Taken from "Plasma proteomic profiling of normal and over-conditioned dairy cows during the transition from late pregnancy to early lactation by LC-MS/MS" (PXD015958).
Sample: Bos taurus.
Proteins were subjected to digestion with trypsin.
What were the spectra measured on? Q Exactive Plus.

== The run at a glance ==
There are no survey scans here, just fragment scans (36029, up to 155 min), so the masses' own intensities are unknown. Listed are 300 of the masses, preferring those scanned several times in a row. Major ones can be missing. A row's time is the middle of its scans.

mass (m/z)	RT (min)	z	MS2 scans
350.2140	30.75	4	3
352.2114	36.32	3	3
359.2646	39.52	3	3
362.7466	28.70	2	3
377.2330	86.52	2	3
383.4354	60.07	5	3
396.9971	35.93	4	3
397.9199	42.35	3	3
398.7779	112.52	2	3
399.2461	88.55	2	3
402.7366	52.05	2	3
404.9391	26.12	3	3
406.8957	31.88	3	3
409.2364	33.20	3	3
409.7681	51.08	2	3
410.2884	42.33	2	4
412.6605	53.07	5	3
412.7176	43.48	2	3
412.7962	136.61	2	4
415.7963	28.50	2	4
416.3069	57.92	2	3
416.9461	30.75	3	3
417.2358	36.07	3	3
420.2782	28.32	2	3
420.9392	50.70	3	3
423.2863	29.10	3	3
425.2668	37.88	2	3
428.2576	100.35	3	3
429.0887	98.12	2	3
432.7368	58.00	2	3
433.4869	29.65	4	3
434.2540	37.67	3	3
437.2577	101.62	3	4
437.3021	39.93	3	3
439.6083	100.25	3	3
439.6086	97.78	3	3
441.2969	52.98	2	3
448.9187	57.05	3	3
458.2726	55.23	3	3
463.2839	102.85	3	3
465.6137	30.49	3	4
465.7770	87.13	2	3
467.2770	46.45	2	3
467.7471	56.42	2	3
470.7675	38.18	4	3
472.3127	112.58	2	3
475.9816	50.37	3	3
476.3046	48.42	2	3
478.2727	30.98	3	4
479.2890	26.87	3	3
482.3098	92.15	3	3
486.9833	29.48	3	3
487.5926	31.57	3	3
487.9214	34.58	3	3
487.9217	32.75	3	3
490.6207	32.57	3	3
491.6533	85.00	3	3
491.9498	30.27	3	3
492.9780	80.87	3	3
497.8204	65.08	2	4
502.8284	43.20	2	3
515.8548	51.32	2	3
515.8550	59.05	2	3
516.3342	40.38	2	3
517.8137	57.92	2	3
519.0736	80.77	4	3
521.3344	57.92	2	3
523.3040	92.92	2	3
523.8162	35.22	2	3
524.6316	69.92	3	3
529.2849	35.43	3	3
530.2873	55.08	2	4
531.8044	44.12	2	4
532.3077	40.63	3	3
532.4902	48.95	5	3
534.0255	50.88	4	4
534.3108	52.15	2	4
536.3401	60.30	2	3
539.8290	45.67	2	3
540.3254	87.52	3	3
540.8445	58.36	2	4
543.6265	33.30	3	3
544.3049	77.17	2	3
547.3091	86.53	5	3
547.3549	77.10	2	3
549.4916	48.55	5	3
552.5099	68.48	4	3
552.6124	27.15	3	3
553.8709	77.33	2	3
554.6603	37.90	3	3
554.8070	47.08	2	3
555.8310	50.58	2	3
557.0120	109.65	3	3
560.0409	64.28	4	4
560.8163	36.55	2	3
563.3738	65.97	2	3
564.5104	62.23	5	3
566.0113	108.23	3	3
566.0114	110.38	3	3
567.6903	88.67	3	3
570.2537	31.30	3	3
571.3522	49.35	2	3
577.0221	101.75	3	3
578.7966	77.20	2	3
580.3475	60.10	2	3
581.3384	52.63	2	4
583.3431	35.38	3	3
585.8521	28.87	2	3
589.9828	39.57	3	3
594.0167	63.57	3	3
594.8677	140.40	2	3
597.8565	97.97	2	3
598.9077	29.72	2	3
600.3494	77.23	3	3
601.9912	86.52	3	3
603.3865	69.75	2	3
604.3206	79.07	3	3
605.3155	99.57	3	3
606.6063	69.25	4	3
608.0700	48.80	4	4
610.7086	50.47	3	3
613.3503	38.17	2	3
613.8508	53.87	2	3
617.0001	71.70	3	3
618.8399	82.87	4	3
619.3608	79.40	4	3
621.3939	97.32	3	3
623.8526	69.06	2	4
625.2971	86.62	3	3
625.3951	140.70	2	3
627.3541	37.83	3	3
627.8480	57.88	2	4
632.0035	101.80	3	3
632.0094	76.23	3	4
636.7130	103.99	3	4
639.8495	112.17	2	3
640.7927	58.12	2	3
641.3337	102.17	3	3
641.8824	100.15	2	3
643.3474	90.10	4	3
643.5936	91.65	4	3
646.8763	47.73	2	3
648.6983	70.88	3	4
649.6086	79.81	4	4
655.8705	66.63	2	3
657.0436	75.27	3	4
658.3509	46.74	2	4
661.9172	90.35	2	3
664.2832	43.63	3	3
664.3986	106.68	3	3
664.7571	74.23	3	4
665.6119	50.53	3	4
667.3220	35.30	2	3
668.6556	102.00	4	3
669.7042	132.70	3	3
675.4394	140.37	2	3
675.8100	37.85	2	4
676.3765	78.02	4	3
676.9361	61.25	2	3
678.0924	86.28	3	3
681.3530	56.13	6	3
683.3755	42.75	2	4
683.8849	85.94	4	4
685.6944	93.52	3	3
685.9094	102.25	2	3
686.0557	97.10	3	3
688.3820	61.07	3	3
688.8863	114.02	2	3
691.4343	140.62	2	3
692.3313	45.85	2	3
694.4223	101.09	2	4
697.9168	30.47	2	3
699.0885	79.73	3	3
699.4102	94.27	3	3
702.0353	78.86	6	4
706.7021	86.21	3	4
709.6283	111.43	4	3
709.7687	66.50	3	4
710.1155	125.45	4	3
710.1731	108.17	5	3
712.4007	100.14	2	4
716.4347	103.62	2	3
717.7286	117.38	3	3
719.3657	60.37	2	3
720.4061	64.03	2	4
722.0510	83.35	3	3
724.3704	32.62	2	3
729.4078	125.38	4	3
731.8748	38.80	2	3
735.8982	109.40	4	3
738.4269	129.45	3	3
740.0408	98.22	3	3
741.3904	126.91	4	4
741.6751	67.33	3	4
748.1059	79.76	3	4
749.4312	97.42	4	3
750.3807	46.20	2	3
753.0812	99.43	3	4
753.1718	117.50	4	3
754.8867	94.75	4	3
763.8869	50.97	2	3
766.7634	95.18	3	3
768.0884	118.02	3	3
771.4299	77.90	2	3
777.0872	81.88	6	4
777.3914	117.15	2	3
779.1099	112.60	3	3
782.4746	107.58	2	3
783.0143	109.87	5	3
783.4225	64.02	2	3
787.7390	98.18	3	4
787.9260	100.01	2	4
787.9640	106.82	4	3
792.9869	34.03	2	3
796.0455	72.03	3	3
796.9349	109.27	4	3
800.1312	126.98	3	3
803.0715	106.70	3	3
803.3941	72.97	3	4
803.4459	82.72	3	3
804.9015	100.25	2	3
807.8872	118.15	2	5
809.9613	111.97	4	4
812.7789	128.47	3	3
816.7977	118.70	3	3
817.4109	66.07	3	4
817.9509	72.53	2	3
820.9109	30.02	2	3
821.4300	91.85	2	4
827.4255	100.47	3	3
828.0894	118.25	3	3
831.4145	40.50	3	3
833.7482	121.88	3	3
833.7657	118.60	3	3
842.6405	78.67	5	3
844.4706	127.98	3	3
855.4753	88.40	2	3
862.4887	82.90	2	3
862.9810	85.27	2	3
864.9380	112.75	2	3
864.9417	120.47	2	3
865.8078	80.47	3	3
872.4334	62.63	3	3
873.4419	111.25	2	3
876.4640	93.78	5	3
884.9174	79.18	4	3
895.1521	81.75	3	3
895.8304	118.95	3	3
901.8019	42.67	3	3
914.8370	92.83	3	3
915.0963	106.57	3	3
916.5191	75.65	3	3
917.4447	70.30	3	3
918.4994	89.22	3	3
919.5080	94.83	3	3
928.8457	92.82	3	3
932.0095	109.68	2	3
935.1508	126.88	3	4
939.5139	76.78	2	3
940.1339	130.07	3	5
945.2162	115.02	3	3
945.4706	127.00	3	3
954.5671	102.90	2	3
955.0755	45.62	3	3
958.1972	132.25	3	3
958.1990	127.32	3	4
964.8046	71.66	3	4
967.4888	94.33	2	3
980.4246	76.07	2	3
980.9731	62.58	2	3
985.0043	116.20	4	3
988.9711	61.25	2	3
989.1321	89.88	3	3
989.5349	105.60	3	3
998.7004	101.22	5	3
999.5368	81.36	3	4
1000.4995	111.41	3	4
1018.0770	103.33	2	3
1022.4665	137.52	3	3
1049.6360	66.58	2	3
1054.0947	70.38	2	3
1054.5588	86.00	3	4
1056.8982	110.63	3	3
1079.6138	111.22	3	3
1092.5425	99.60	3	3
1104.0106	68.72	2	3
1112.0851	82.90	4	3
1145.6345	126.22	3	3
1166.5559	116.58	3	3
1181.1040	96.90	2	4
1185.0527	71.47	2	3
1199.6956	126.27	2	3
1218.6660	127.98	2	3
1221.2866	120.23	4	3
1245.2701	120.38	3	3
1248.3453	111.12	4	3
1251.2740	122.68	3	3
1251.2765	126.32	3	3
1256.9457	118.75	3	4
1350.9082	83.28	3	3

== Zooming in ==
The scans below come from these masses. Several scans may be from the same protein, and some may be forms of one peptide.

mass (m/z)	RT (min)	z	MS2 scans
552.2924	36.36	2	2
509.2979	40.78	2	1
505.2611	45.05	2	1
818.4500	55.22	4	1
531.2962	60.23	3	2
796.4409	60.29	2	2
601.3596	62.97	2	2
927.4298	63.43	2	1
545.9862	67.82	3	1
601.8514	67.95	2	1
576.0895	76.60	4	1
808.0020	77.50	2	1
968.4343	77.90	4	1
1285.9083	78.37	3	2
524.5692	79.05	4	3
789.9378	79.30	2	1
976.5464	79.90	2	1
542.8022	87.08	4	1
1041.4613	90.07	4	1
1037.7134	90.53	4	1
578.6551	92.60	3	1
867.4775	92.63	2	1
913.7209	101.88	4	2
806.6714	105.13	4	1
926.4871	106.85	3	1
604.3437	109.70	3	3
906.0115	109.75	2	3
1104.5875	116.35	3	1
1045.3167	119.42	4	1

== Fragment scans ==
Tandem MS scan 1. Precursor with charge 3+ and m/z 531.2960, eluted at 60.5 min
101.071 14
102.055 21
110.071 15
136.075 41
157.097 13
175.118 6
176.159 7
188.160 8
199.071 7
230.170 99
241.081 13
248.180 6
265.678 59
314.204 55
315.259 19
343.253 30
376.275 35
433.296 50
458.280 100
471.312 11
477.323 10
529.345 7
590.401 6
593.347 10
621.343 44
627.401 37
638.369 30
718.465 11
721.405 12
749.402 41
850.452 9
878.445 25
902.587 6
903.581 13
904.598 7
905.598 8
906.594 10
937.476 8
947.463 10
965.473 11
Possible sequences:
1. [TMT6plex]-LDYQESPPGK[TMT6plex] (confidence 0.99)
Labelled peaks: 101.071 imm(Q); 102.055 imm(E); 136.075 imm(Y); 230.170 tag ion; 265.678 y(3)^2; 314.204 y(4)^2; 315.259 a(1); 343.253 b(1); 376.275 y(1); 433.296 y(2); 458.280 b(2); 593.347 a(3); 621.343 b(3); 627.401 y(4); 721.405 a(4); 749.402 b(4); 850.452 a(5); 878.445 b(5); 937.476 a(6); 947.463 b(6)-H2O; 965.473 b(6)

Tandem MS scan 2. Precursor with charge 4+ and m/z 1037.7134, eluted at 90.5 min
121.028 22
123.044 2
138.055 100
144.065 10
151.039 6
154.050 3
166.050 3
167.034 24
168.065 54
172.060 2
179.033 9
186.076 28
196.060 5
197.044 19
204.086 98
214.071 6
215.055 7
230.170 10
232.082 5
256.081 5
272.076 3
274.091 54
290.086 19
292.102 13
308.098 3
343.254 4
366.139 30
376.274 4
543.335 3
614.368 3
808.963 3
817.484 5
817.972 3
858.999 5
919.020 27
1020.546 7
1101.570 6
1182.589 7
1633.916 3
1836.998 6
Possible sequences:
1. [TMT6plex]-LAEALTTSQN[Glycan:HexNAc4Hex5NeuAc2NeuGc1]K[TMT6plex] as its M+2 isotope (confidence 0.90)
Labelled peaks: 138.055 oxonium HexNAc fragment; 144.065 oxonium HexNAc fragment; 168.065 oxonium HexNAc-2H2O; 186.076 oxonium HexNAc-H2O; 204.086 oxonium HexNAc; 230.170 tag ion; 274.091 oxonium NeuAc-H2O; 290.086 oxonium NeuGc-H2O; 292.102 oxonium NeuAc; 308.098 oxonium NeuGc; 343.254 b(1); 366.139 oxonium HexHexNAc; 376.274 y(1); 543.335 b(3); 614.368 b(4); 817.484 Y0^2; 919.020 Y1^2; 1020.546 Y2^2; 1101.570 Y3^2; 1182.589 Y4^2; 1836.998 Y1

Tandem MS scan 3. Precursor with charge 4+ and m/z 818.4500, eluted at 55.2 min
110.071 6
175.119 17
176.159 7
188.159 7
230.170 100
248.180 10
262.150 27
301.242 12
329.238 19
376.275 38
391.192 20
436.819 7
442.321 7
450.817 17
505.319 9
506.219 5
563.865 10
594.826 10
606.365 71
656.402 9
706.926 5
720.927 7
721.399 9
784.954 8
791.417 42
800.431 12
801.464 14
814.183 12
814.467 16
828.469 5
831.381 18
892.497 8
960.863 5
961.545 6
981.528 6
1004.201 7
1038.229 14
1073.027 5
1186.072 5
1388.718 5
Possible sequences:
1. [TMT6plex]-VITK[TMT6plex]PEGQEQSQVAEK[TMT6plex]PVEDESR (confidence 0.99)
Labelled peaks: 175.119 y(1); 230.170 tag ion; 262.150 y(2); 301.242 a(1); 329.238 b(1); 391.192 y(3); 442.321 b(2); 450.817 b(4)^2; 506.219 y(4); 563.865 b(6)^2; 594.826 y(8)^2; 656.402 b(8)^2; 720.927 b(9)^2; 784.954 b(10)^2; 828.469 b(11)^2; 831.381 y(7); 892.497 b(12)^2; 960.863 b(20)^3; 1073.027 y(17)^2; 1186.072 y(19)^2; 1388.718 y(10)

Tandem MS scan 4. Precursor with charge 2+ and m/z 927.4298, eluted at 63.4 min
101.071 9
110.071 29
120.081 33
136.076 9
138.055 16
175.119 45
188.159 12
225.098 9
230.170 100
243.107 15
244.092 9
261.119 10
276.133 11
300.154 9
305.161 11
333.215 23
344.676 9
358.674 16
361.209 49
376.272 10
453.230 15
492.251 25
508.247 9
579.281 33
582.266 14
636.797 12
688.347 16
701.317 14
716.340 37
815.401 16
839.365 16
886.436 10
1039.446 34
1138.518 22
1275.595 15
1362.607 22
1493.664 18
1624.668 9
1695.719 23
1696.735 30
Possible sequences:
1. [TMT6plex]-MMSHVAEQEEMFR (confidence 0.99)
Labelled peaks: 101.071 imm(Q); 110.071 imm(H); 120.081 imm(F); 175.119 y(1); 225.098 internal SH; 230.170 tag ion; 300.154 internal VAE; 305.161 y(2)-NH3; 333.215 a(1); 361.209 b(1); 453.230 y(3); 492.251 b(2); 508.247 b(7)^2; 579.281 b(3); 582.266 y(4); 636.797 b(9)^2; 688.347 a(4); 701.317 b(10)^2; 716.340 b(4); 815.401 b(5); 839.365 y(6); 886.436 b(6); 1039.446 y(8); 1138.518 y(9); 1362.607 y(11); 1493.664 y(12)

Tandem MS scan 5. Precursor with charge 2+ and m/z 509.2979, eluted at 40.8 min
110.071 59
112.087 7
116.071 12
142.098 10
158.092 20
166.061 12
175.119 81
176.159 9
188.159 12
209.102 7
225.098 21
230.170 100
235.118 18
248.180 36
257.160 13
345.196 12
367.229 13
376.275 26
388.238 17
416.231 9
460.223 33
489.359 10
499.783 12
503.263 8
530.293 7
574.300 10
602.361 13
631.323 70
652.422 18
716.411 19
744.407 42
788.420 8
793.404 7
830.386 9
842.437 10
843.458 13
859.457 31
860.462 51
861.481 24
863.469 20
Possible sequences:
1. [TMT6plex]-GESAGLVR (confidence 0.99)
Labelled peaks: 112.087 imm(R-NH3); 158.092 y(1)-NH3; 175.119 y(1); 230.170 tag ion; 257.160 y(2)-NH3; 388.238 a(2); 416.231 b(2); 503.263 b(3); 574.300 b(4); 602.361 y(6); 631.323 b(5); 716.411 a(6); 744.407 b(6)

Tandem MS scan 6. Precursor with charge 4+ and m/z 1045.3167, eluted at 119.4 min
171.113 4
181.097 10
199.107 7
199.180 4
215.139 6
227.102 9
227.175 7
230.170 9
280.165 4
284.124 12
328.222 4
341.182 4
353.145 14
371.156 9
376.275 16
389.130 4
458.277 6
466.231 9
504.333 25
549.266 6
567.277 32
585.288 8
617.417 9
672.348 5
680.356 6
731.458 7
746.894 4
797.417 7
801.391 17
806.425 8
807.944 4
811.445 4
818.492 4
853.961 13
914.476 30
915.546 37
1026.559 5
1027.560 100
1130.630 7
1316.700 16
Possible sequences:
1. [TMT6plex]-ANQEELLPEGSITLIILLTDGDPTVGETNPSNIQK[TMT6plex] (confidence 0.90)
Labelled peaks: 171.113 internal PT-CO; 181.097 internal PT-H2O; 199.107 internal PT; 199.180 internal LL-CO; 215.139 internal IT; 227.102 internal PE; 227.175 internal LL; 230.170 tag ion; 284.124 internal PEG; 328.222 internal ITL; 371.156 internal PEGS; 376.275 y(1); 389.130 internal TDGD; 458.277 y(6)^2; 504.333 y(2); 585.288 internal PEGSIT; 617.417 y(3); 672.348 b(4); 731.458 y(4); 801.391 b(5); 818.492 y(5); 914.476 b(6); 915.546 y(6); 1027.560 b(7); 1130.630 y(8); 1316.700 y(10)

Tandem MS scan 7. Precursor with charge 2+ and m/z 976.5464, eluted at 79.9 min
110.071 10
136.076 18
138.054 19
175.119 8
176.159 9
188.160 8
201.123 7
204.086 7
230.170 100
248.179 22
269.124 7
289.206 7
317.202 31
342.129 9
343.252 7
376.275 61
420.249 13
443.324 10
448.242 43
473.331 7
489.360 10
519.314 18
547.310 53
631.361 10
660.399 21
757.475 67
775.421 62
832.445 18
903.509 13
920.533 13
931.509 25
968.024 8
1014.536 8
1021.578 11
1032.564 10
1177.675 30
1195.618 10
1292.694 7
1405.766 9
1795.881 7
Possible sequences:
1. [TMT6plex]-SMVIDGVTYPGNIK[TMT6plex] (confidence 0.99)
Labelled peaks: 136.076 imm(Y); 201.123 internal VT; 230.170 tag ion; 269.124 internal PGN; 289.206 a(1); 317.202 b(1); 376.275 y(1); 420.249 a(2); 448.242 b(2); 489.360 y(2); 519.314 a(3); 547.310 b(3); 660.399 b(4); 757.475 y(5); 775.421 b(5); 832.445 b(6); 903.509 y(6)-NH3; 920.533 y(6); 931.509 b(7); 968.024 p-NH3^2; 1014.536 b(8)-H2O; 1021.578 y(7); 1032.564 b(8); 1177.675 y(9); 1195.618 b(9)

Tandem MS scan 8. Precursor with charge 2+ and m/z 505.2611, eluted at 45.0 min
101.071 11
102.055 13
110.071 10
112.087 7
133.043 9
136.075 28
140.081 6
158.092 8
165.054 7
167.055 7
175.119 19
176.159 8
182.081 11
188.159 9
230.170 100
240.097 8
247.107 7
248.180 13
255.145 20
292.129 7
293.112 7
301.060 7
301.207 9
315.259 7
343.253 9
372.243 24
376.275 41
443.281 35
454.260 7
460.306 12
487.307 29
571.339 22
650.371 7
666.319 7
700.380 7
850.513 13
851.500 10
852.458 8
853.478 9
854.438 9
Possible sequences:
1. [TMT6plex]-AAAQEQY (confidence 0.99)
Labelled peaks: 101.071 imm(Q); 102.055 imm(E); 136.075 imm(Y); 182.081 y(1); 230.170 tag ion; 292.129 y(2)-H2O; 293.112 y(2)-NH3; 301.207 b(1); 372.243 b(2); 443.281 b(3); 571.339 b(4); 700.380 b(5)

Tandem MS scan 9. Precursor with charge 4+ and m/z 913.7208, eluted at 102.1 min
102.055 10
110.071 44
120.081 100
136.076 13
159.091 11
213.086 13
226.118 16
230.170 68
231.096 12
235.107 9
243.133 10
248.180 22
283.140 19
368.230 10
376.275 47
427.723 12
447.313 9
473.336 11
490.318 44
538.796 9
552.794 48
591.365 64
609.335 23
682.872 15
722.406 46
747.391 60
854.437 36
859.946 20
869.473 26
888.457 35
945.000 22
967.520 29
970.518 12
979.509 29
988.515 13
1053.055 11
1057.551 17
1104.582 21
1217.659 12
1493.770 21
Possible sequences:
1. [TMT6plex]-HLQMDIHIFEPQGISFLETESTFMTNK[TMT6plex] (confidence 0.99)
Labelled peaks: 102.055 imm(E); 110.071 imm(H); 120.081 imm(F); 213.086 internal ET-H2O; 226.118 internal PQ; 230.170 tag ion; 231.096 internal ET; 235.107 internal SF; 243.133 internal LE; 283.140 internal PQG; 376.275 y(1); 427.723 b(5)^2; 490.318 y(2); 552.794 b(7)^2; 591.365 y(3); 609.335 b(8)^2; 682.872 b(9)^2; 722.406 y(4); 747.391 b(10)^2; 854.437 b(5); 859.946 b(12)^2; 869.473 y(5); 888.457 b(13)^2; 945.000 b(14)^2; 967.520 b(6); 970.518 y(6); 979.509 b(15)-H2O^2; 988.515 b(15)^2; 1057.551 y(7); 1104.582 b(7); 1217.659 b(8); 1493.770 b(10)

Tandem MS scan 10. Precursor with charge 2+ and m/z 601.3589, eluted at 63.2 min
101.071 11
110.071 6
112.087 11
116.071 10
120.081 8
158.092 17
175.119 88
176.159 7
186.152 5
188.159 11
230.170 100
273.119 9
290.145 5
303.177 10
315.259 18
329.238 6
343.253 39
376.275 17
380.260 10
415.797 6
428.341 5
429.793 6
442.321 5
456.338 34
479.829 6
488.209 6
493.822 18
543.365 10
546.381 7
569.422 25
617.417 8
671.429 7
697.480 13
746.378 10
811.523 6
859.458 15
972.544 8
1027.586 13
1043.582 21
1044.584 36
Possible sequences:
1. [TMT6plex]-LLLQNTDR (confidence 0.99)
Labelled peaks: 101.071 imm(Q); 112.087 imm(R-NH3); 158.092 y(1)-NH3; 175.119 y(1); 230.170 tag ion; 273.119 y(2)-NH3; 290.145 y(2); 315.259 a(1); 343.253 b(1); 428.341 a(2); 456.338 b(2); 488.209 y(4)-NH3; 569.422 b(3); 697.480 b(4); 746.378 y(6); 811.523 b(5); 859.458 y(7)

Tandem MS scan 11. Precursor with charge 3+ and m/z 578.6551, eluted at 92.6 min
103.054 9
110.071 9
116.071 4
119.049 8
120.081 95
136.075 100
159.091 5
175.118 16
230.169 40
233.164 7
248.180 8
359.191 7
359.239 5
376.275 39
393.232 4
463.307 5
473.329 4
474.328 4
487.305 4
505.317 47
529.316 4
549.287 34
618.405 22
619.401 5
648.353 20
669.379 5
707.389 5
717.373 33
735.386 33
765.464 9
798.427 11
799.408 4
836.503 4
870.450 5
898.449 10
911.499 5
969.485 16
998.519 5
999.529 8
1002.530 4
Possible sequences:
1. [TMT6plex]-GFDVSYAFLEK[TMT6plex] (confidence 0.99)
Labelled peaks: 120.081 imm(F); 136.075 imm(Y); 230.169 tag ion; 376.275 y(1); 487.305 y(2)-H2O; 505.317 y(2); 549.287 b(3); 618.405 y(3); 648.353 b(4); 707.389 a(5); 717.373 b(5)-H2O; 735.386 b(5); 765.464 y(4); 836.503 y(5); 870.450 a(6); 898.449 b(6); 969.485 b(7)

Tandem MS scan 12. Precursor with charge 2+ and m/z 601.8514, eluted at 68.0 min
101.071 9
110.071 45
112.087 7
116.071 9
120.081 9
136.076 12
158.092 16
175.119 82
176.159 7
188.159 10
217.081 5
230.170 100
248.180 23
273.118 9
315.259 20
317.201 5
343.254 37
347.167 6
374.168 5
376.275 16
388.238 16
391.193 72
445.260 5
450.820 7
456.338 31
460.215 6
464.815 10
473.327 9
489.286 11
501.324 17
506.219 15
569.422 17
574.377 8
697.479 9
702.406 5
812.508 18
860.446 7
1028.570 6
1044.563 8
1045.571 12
Compared with scan 10, the neutral mass is about 0.99 Da heavier. Shared peaks include scan 10's b(1), b(2), b(3), b(4) and y(1). Shifted by that mass: scan 10's b(5) to 812.508, y(7) to 860.446.
Possible sequences:
1. [TMT6plex]-LLLQN[Deamidated]TDR (confidence 0.99)
Labelled peaks: 101.071 imm(Q); 112.087 imm(R-NH3); 158.092 y(1)-NH3; 175.119 y(1); 217.081 internal N[Deamidated]T; 230.170 tag ion; 273.118 y(2)-NH3; 315.259 a(1); 343.254 b(1); 374.168 y(3)-NH3; 391.193 y(3); 456.338 b(2); 506.219 y(4); 569.422 b(3); 697.479 b(4); 812.508 b(5); 860.446 y(7)

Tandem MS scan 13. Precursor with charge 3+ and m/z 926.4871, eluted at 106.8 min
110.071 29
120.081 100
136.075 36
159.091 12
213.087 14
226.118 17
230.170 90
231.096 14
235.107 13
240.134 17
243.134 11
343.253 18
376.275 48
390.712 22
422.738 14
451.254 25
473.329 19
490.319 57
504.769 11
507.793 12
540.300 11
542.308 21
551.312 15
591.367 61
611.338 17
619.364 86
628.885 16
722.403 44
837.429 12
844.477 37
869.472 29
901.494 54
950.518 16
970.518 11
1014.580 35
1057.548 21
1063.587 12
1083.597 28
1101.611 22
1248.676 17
Relative to scan 9, the neutral mass is about 874.41 Da lighter. Shared peaks include that scan's y(1), y(3), y(4), y(5), y(6) and y(7). Moved by the same mass: that scan's b(8) to 343.253 (b(1) here), b(10) to 619.364 (b(3) here).
Possible sequences:
1. [TMT6plex]-IFEPQGISFLETESTFMTNK[TMT6plex] (confidence 0.99)
Labelled peaks: 120.081 imm(F); 213.087 internal ET-H2O; 226.118 internal PQ; 230.170 tag ion; 231.096 internal ET; 235.107 internal SF; 243.134 internal LE; 343.253 b(1); 376.275 y(1); 490.319 b(2); 591.367 y(3); 619.364 b(3); 722.403 y(4); 844.477 b(5); 869.472 y(5); 901.494 b(6); 970.518 y(6); 1014.580 b(7); 1057.548 y(7); 1083.597 b(8)-H2O; 1101.611 b(8); 1248.676 b(9)

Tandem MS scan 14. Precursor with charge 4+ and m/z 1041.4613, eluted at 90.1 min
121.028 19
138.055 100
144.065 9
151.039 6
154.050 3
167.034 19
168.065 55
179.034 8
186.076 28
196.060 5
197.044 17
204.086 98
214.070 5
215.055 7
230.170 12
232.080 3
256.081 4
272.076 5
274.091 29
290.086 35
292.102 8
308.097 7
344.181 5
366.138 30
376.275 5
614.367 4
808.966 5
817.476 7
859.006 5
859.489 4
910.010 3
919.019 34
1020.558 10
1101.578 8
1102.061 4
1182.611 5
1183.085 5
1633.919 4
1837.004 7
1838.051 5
Possible sequences:
1. [TMT6plex]-LAEALTTSQN[Glycan:HexNAc4Hex5NeuAc1NeuGc2]K[TMT6plex] as its M+1 isotope (confidence 0.90)
Labelled peaks: 138.055 oxonium HexNAc fragment; 144.065 oxonium HexNAc fragment; 168.065 oxonium HexNAc-2H2O; 186.076 oxonium HexNAc-H2O; 204.086 oxonium HexNAc; 230.170 tag ion; 274.091 oxonium NeuAc-H2O; 290.086 oxonium NeuGc-H2O; 292.102 oxonium NeuAc; 308.097 oxonium NeuGc; 366.138 oxonium HexHexNAc; 376.275 y(1); 614.367 b(4); 817.476 Y0^2; 919.019 Y1^2; 1020.558 Y2^2; 1101.578 Y3^2; 1182.611 Y4^2; 1837.004 Y1

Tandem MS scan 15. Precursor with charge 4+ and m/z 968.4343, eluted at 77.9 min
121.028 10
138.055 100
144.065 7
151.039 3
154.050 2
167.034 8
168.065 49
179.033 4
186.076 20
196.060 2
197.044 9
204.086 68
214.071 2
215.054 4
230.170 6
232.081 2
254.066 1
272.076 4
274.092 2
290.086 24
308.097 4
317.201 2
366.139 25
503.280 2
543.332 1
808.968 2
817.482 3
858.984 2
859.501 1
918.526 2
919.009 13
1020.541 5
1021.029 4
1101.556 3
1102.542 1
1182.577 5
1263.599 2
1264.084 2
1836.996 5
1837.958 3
Possible sequences: unassigned

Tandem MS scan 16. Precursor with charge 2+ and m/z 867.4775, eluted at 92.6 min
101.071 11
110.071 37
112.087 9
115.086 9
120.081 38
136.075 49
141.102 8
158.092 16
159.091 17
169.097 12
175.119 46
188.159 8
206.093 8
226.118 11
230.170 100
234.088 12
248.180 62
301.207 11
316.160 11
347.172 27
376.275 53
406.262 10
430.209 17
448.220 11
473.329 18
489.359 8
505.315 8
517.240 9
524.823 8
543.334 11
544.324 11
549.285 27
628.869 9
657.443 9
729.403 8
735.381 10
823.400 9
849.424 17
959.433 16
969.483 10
Same neutral mass as scan 11, at another charge and at about the same time. The peaks in common include scan 11's b(3), b(5), b(7), y(1) and y(2).
Possible sequences:
1. [TMT6plex]-GFDVSYAFLEK[TMT6plex] (confidence 0.99)
Labelled peaks: 120.081 imm(F); 136.075 imm(Y); 230.170 tag ion; 376.275 y(1); 406.262 a(2); 505.315 y(2); 549.285 b(3); 735.381 b(5); 969.483 b(7)

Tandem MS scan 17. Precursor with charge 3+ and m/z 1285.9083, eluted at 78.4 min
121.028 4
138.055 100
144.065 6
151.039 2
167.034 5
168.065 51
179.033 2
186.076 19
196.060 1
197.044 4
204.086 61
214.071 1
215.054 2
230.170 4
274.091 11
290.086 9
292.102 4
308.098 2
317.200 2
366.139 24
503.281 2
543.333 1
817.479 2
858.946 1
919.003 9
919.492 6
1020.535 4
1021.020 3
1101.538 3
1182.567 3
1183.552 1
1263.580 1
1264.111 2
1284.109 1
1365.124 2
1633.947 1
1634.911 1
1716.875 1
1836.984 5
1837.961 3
Possible sequences: unidentified

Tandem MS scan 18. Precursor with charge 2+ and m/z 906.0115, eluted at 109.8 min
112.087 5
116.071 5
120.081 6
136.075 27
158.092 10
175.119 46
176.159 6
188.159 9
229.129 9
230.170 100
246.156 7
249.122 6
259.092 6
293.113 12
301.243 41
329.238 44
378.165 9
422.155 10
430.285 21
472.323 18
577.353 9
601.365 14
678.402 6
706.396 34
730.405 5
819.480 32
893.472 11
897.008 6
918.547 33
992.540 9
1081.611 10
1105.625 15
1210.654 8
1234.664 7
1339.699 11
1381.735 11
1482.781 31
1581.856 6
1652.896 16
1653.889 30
Possible sequences:
1. [TMT6plex]-VTFELVYEELLAR (confidence 0.99)
Labelled peaks: 112.087 imm(R-NH3); 120.081 imm(F); 136.075 imm(Y); 158.092 y(1)-NH3; 175.119 y(1); 229.129 y(2)-NH3; 230.170 tag ion; 246.156 y(2); 249.122 internal TF; 259.092 internal EE; 293.113 internal YE; 301.243 a(1); 329.238 b(1); 378.165 internal TFE; 422.155 internal YEE; 430.285 b(2); 472.323 y(4); 577.353 b(3); 601.365 y(5); 678.402 a(4); 706.396 b(4); 730.405 y(6); 819.480 b(5); 893.472 y(7); 897.008 p-H2O^2; 918.547 b(6); 992.540 y(8); 1081.611 b(7); 1105.625 y(9); 1210.654 b(8); 1234.664 y(10); 1339.699 b(9); 1381.735 y(11); 1482.781 y(12)

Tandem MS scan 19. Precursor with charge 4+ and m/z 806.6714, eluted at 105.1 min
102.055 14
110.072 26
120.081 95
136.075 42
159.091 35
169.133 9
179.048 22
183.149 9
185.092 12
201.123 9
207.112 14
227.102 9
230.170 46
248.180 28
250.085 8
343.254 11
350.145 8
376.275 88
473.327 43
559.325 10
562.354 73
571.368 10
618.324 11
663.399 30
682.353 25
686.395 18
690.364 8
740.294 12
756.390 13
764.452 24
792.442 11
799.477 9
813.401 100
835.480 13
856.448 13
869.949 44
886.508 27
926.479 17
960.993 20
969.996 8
Possible sequences:
1. [TMT6plex]-ILDDLSPHDQFDLISFSSEATTWK[TMT6plex] (confidence 0.99)
Labelled peaks: 102.055 imm(E); 110.072 imm(H); 120.081 imm(F); 159.091 imm(W); 185.092 internal SP; 201.123 internal LS; 230.170 tag ion; 343.254 b(1); 350.145 internal PHD; 376.275 y(1); 562.354 y(2); 571.368 b(3); 618.324 b(9)^2; 663.399 y(3); 682.353 b(10)^2; 686.395 b(4); 740.294 internal PHDQFD; 764.452 y(4); 799.477 b(5); 813.401 b(12)^2; 835.480 y(5); 869.949 b(13)^2; 886.508 b(6); 926.479 b(14)^2; 960.993 b(15)-H2O^2; 969.996 b(15)^2

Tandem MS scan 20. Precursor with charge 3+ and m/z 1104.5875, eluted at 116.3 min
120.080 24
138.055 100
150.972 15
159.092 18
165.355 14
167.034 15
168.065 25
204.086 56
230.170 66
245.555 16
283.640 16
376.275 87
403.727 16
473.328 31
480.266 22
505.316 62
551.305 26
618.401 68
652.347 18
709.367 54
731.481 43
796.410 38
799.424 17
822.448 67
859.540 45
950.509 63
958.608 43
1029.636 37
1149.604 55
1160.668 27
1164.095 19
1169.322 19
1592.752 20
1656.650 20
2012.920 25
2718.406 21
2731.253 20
Possible sequences:
1. [TMT6plex]-SYATGIQAQGGTNINDAM[Oxidation]LMAVQLLEK[TMT6plex] (confidence 0.90)
2. [TMT6plex]-SYATGIQAQGGTNINDAMLM[Oxidation]AVQLLEK[TMT6plex] (confidence 0.10)
The site of the modification is ambiguous.
Labelled peaks, assuming the first: 230.170 tag ion; 376.275 y(1); 480.266 b(2); 505.316 y(2); 551.305 b(3); 618.401 y(3); 652.347 b(4); 709.367 b(5); 731.481 y(4); 822.448 b(6); 859.540 y(5); 950.509 b(7); 958.608 y(6); 1029.636 y(7); 1149.604 b(9); 1160.668 y(8)

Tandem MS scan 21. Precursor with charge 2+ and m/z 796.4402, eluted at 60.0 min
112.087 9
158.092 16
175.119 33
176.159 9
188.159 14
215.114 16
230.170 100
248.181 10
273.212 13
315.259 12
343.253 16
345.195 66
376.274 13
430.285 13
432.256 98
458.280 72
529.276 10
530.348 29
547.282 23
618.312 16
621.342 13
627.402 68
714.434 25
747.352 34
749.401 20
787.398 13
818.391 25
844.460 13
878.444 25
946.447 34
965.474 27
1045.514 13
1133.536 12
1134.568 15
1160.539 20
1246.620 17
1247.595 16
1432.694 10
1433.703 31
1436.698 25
The same neutral mass as scan 1, in a different charge state and at about the same time. Shared peaks include that scan's b(1), b(2), b(3), b(4), b(5), b(6), y(1) and y(4).
Possible sequences:
1. [TMT6plex]-LDYQESPPGK[TMT6plex] (confidence 0.99)
Labelled peaks: 230.170 tag ion; 315.259 a(1); 343.253 b(1); 376.274 y(1); 430.285 a(2); 458.280 b(2); 530.348 y(3); 621.342 b(3); 627.402 y(4); 714.434 y(5); 749.401 b(4); 878.444 b(5); 965.474 b(6)
Another precursor seems to contribute: [TMT6plex]-DIC[Carbamidomethyl]EAQVNSLGR, 2+, precursor 795.91. Ions: 175.119 y(1); 432.256 y(4); 618.312 b(3); 747.352 b(4); 818.391 b(5); 844.460 y(8); 946.447 b(6); 1045.514 b(7); 1133.536 y(10); 1246.620 y(11)

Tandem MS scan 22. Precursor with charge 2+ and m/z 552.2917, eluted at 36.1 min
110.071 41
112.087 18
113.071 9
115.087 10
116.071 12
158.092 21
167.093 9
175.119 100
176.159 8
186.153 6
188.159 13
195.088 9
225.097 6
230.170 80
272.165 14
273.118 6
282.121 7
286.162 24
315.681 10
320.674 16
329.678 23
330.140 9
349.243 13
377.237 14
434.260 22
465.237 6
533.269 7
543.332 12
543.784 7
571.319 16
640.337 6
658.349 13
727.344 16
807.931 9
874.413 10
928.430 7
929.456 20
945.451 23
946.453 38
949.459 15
Possible sequences:
1. [TMT6plex]-FGHSVGDR (confidence 0.99)
Labelled peaks: 110.071 imm(H); 112.087 imm(R-NH3); 158.092 y(1)-NH3; 167.093 internal GH-CO; 175.119 y(1); 195.088 internal GH; 225.097 internal HS; 230.170 tag ion; 273.118 y(2)-NH3; 282.121 internal GHS; 320.674 b(4)-H2O^2; 329.678 b(4)^2; 330.140 y(3)-NH3; 349.243 a(1); 377.237 b(1); 434.260 b(2); 465.237 b(7)^2; 533.269 y(5); 543.784 p-NH3^2; 571.319 b(3); 640.337 b(4)-H2O; 658.349 b(4); 727.344 y(7)

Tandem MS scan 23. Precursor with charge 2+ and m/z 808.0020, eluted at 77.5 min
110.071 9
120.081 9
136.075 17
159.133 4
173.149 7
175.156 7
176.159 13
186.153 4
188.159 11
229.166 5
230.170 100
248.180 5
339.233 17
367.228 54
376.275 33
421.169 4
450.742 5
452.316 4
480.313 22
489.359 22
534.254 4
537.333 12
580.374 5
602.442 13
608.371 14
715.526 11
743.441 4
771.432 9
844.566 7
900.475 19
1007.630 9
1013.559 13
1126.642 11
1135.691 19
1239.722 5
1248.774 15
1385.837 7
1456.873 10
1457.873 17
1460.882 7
Possible sequences:
1. [TMT6plex]-HLGAYELLLK[TMT6plex] (confidence 0.99)
Labelled peaks: 110.071 imm(H); 136.075 imm(Y); 230.170 tag ion; 339.233 a(1); 367.228 b(1); 376.275 y(1); 421.169 internal GAYE; 450.742 b(6)^2; 452.316 a(2); 480.313 b(2); 489.359 y(2); 537.333 b(3); 580.374 a(4); 602.442 y(3); 608.371 b(4); 715.526 y(4); 743.441 a(5); 771.432 b(5); 844.566 y(5); 900.475 b(6); 1007.630 y(6); 1013.559 b(7); 1126.642 b(8); 1135.691 y(8); 1239.722 b(9); 1248.774 y(9)

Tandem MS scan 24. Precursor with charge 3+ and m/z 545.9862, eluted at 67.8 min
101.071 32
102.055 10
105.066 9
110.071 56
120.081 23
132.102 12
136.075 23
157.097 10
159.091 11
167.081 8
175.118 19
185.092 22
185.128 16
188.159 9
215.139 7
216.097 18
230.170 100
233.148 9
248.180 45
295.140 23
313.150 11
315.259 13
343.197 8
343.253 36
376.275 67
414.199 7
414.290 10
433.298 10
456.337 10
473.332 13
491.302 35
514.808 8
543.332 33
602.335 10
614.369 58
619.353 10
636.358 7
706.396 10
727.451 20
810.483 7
Possible sequences:
1. [TMT6plex]-LAEALTTSQN[Deamidated]K[TMT6plex] as its M+1 isotope (confidence 0.90)
Labelled peaks: 101.071 imm(Q); 102.055 imm(E); 230.170 tag ion; 315.259 a(1); 343.253 b(1); 376.275 y(1); 414.290 b(2); 491.302 y(2); 543.332 b(3); 602.335 y(3)-NH3; 614.369 b(4); 619.353 y(3); 706.396 y(4); 727.451 b(5); 810.483 b(6)-H2O

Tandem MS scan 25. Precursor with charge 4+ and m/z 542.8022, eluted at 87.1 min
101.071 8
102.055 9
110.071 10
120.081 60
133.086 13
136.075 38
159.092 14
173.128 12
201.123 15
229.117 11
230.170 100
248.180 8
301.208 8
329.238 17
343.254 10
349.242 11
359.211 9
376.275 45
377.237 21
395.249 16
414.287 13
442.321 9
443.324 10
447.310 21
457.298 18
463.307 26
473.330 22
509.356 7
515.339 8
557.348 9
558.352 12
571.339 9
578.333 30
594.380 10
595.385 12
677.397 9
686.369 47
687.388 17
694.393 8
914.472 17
Possible sequences:
1. [TMT6plex]-VQNDIDIYSLTVDSK[TMT6plex] (confidence 0.99)
Labelled peaks: 101.071 imm(Q); 136.075 imm(Y); 230.170 tag ion; 329.238 b(1); 376.275 y(1); 457.298 b(2); 463.307 y(2); 571.339 b(3); 578.333 y(3); 677.397 y(4); 686.369 b(4); 914.472 b(6)

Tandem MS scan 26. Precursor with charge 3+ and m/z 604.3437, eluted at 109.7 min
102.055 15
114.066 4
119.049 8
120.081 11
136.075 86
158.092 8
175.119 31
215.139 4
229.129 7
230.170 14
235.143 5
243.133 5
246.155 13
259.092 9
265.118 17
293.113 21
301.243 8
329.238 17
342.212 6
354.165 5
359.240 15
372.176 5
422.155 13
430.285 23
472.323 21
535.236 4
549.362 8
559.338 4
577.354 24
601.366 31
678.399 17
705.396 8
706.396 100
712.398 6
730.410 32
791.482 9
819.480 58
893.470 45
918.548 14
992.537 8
The same neutral mass as scan 18, in a different charge state and at about the same time. Recurring here: scan 18's b(6), y(1), y(2), y(4), y(5), y(6), y(7) and y(8).
Possible sequences:
1. [TMT6plex]-VTFELVYEELLAR (confidence 0.99)
Labelled peaks: 102.055 imm(E); 120.081 imm(F); 136.075 imm(Y); 158.092 y(1)-NH3; 175.119 y(1); 215.139 internal EL-CO; 229.129 y(2)-NH3; 230.170 tag ion; 243.133 internal EL; 246.155 y(2); 259.092 internal EE; 265.118 internal YE-CO; 293.113 internal YE; 301.243 a(1); 329.238 b(1); 342.212 y(3)-NH3; 354.165 internal EEL-H2O; 359.240 y(3); 372.176 internal EEL; 422.155 internal YEE; 430.285 b(2); 472.323 y(4); 535.236 internal YEEL; 549.362 a(3); 559.338 b(3)-H2O; 577.354 b(3); 601.366 y(5); 678.399 a(4); 706.396 b(4); 712.398 y(6)-H2O; 730.410 y(6); 791.482 a(5); 819.480 b(5); 893.470 y(7); 918.548 b(6); 992.537 y(8)

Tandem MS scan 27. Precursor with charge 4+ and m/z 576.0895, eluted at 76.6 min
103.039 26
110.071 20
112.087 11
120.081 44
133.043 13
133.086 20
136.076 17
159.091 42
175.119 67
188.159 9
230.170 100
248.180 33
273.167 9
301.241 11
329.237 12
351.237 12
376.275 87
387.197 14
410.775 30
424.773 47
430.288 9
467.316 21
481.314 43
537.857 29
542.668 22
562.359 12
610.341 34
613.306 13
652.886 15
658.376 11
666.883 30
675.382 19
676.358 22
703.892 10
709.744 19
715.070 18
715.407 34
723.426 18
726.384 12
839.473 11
Possible sequences:
1. [TMT6plex]-VTMDK[TMT6plex]EGLLLLSRPDR (confidence 0.99)
Labelled peaks: 112.087 imm(R-NH3); 175.119 y(1); 230.170 tag ion; 301.241 a(1); 329.237 b(1); 387.197 y(3); 430.288 b(2); 542.668 y(12)^3; 610.341 b(7)^2; 613.306 y(5)-NH3; 658.376 y(15)^3; 666.883 b(8)^2; 676.358 b(4); 709.744 b(15)^3; 723.426 b(9)^2; 726.384 y(6)-NH3; 839.473 y(7)-NH3

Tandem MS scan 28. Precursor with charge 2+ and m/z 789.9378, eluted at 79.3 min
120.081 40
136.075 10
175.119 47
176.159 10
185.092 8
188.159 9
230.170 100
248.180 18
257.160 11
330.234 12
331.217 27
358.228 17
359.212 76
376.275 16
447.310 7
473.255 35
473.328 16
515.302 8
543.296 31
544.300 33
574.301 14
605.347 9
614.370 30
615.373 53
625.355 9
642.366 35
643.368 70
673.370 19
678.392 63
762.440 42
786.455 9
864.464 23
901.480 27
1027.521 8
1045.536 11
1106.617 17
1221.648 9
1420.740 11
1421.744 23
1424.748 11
Possible sequences:
1. [TMT6plex]-QDTVIDGSFIVR (confidence 0.50)
2. [TMT6plex]-QDTVLDGSFIVR (confidence 0.50)
The sequence fits with Ile and with Leu.
Labelled peaks, assuming the first: 120.081 imm(F); 175.119 y(1); 230.170 tag ion; 257.160 y(2)-NH3; 330.234 a(1); 358.228 b(1); 473.255 b(2); 574.301 b(3); 673.370 b(4); 678.392 y(6); 786.455 b(5); 901.480 b(6); 1027.521 b(8)-H2O; 1045.536 b(8); 1106.617 y(10); 1221.648 y(11)

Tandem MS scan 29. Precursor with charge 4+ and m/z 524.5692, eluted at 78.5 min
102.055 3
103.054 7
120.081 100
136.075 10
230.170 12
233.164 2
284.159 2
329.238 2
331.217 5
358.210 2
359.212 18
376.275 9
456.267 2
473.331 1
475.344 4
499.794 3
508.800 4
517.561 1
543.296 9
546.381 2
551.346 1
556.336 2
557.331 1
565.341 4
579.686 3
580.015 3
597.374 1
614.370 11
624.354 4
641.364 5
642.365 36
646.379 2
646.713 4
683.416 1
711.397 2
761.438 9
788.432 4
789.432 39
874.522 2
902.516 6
Possible sequences:
1. [TMT6plex]-LAEALTTSQNK[TMT6plex]TK[TMT6plex] as its M+3 isotope (confidence 0.20)
2. [TMT6plex]-LAEALTTSQN[Deamidated]K[TMT6plex]TK[TMT6plex] as its M+2 isotope (confidence 0.10)
Either deamidation, or the instrument picked a heavier isotope.
Labelled peaks, assuming the first: 102.055 imm(E); 230.170 tag ion; 376.275 y(1); 614.370 b(4); 683.416 y(8)^2

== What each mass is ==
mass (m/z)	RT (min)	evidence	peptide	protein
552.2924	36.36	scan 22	[TMT6plex]-FGHSVGDR	ITIH4
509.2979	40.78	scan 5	[TMT6plex]-GESAGLVR	ITIH4
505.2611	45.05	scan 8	[TMT6plex]-AAAQEQY	ITIH4
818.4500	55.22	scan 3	[TMT6plex]-VITK[TMT6plex]PEGQEQSQVAEK[TMT6plex]PVEDESR	ITIH4
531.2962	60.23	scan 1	[TMT6plex]-LDYQESPPGK[TMT6plex]	ITIH4
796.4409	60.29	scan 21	[TMT6plex]-LDYQESPPGK[TMT6plex]	ITIH4
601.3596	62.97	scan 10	[TMT6plex]-LLLQNTDR	ITIH4
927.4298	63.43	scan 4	[TMT6plex]-MMSHVAEQEEMFR	ITIH4
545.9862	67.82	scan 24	[TMT6plex]-LAEALTTSQN[Deamidated]K[TMT6plex] as its M+1 isotope	ITIH4
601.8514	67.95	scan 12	[TMT6plex]-LLLQN[Deamidated]TDR	ITIH4
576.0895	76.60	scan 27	[TMT6plex]-VTMDK[TMT6plex]EGLLLLSRPDR	ITIH4
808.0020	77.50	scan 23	[TMT6plex]-HLGAYELLLK[TMT6plex]	ITIH4
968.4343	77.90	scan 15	unknown	-
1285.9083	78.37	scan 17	unknown	-
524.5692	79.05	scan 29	[TMT6plex]-LAEALTTSQNK[TMT6plex]TK[TMT6plex] as its M+3 isotope (only a guess)	ITIH4, if the peptide is right
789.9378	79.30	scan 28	[TMT6plex]-QDTVIDGSFIVR (I or L uncertain)	ITIH4
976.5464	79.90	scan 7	[TMT6plex]-SMVIDGVTYPGNIK[TMT6plex]	ITIH4
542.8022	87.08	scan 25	[TMT6plex]-VQNDIDIYSLTVDSK[TMT6plex]	ITIH4
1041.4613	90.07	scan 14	[TMT6plex]-LAEALTTSQN[Glycan:HexNAc4Hex5NeuAc1NeuGc2]K[TMT6plex] as its M+1 isotope	ITIH4
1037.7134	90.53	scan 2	[TMT6plex]-LAEALTTSQN[Glycan:HexNAc4Hex5NeuAc2NeuGc1]K[TMT6plex] as its M+2 isotope	ITIH4
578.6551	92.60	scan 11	[TMT6plex]-GFDVSYAFLEK[TMT6plex]	ITIH4
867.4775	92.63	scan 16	[TMT6plex]-GFDVSYAFLEK[TMT6plex]	ITIH4
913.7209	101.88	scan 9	[TMT6plex]-HLQMDIHIFEPQGISFLETESTFMTNK[TMT6plex]	ITIH4
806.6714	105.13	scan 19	[TMT6plex]-ILDDLSPHDQFDLISFSSEATTWK[TMT6plex]	ITIH4
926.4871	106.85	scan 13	[TMT6plex]-IFEPQGISFLETESTFMTNK[TMT6plex]	ITIH4
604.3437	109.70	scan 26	[TMT6plex]-VTFELVYEELLAR	ITIH4
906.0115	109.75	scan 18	[TMT6plex]-VTFELVYEELLAR	ITIH4
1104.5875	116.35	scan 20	[TMT6plex]-SYATGIQAQGGTNINDAM[Oxidation]LMAVQLLEK[TMT6plex] (site uncertain)	ITIH4
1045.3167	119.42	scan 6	[TMT6plex]-ANQEELLPEGSITLIILLTDGDPTVGETNPSNIQK[TMT6plex]	a variant or close relative of ITIH4

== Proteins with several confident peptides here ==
- Scans 1, 2, 3, 4, 5, 6, 7, 8, 9, 10, 11, 12, 13, 14, 16, 18, 19, 20, 21, 22, 23, 24, 25, 26, 27 and 28: 20 peptides of Inter-alpha-trypsin inhibitor heavy chain H4 (ITIH4, Q3T052) or of its close relatives. Scan 29 may belong here too.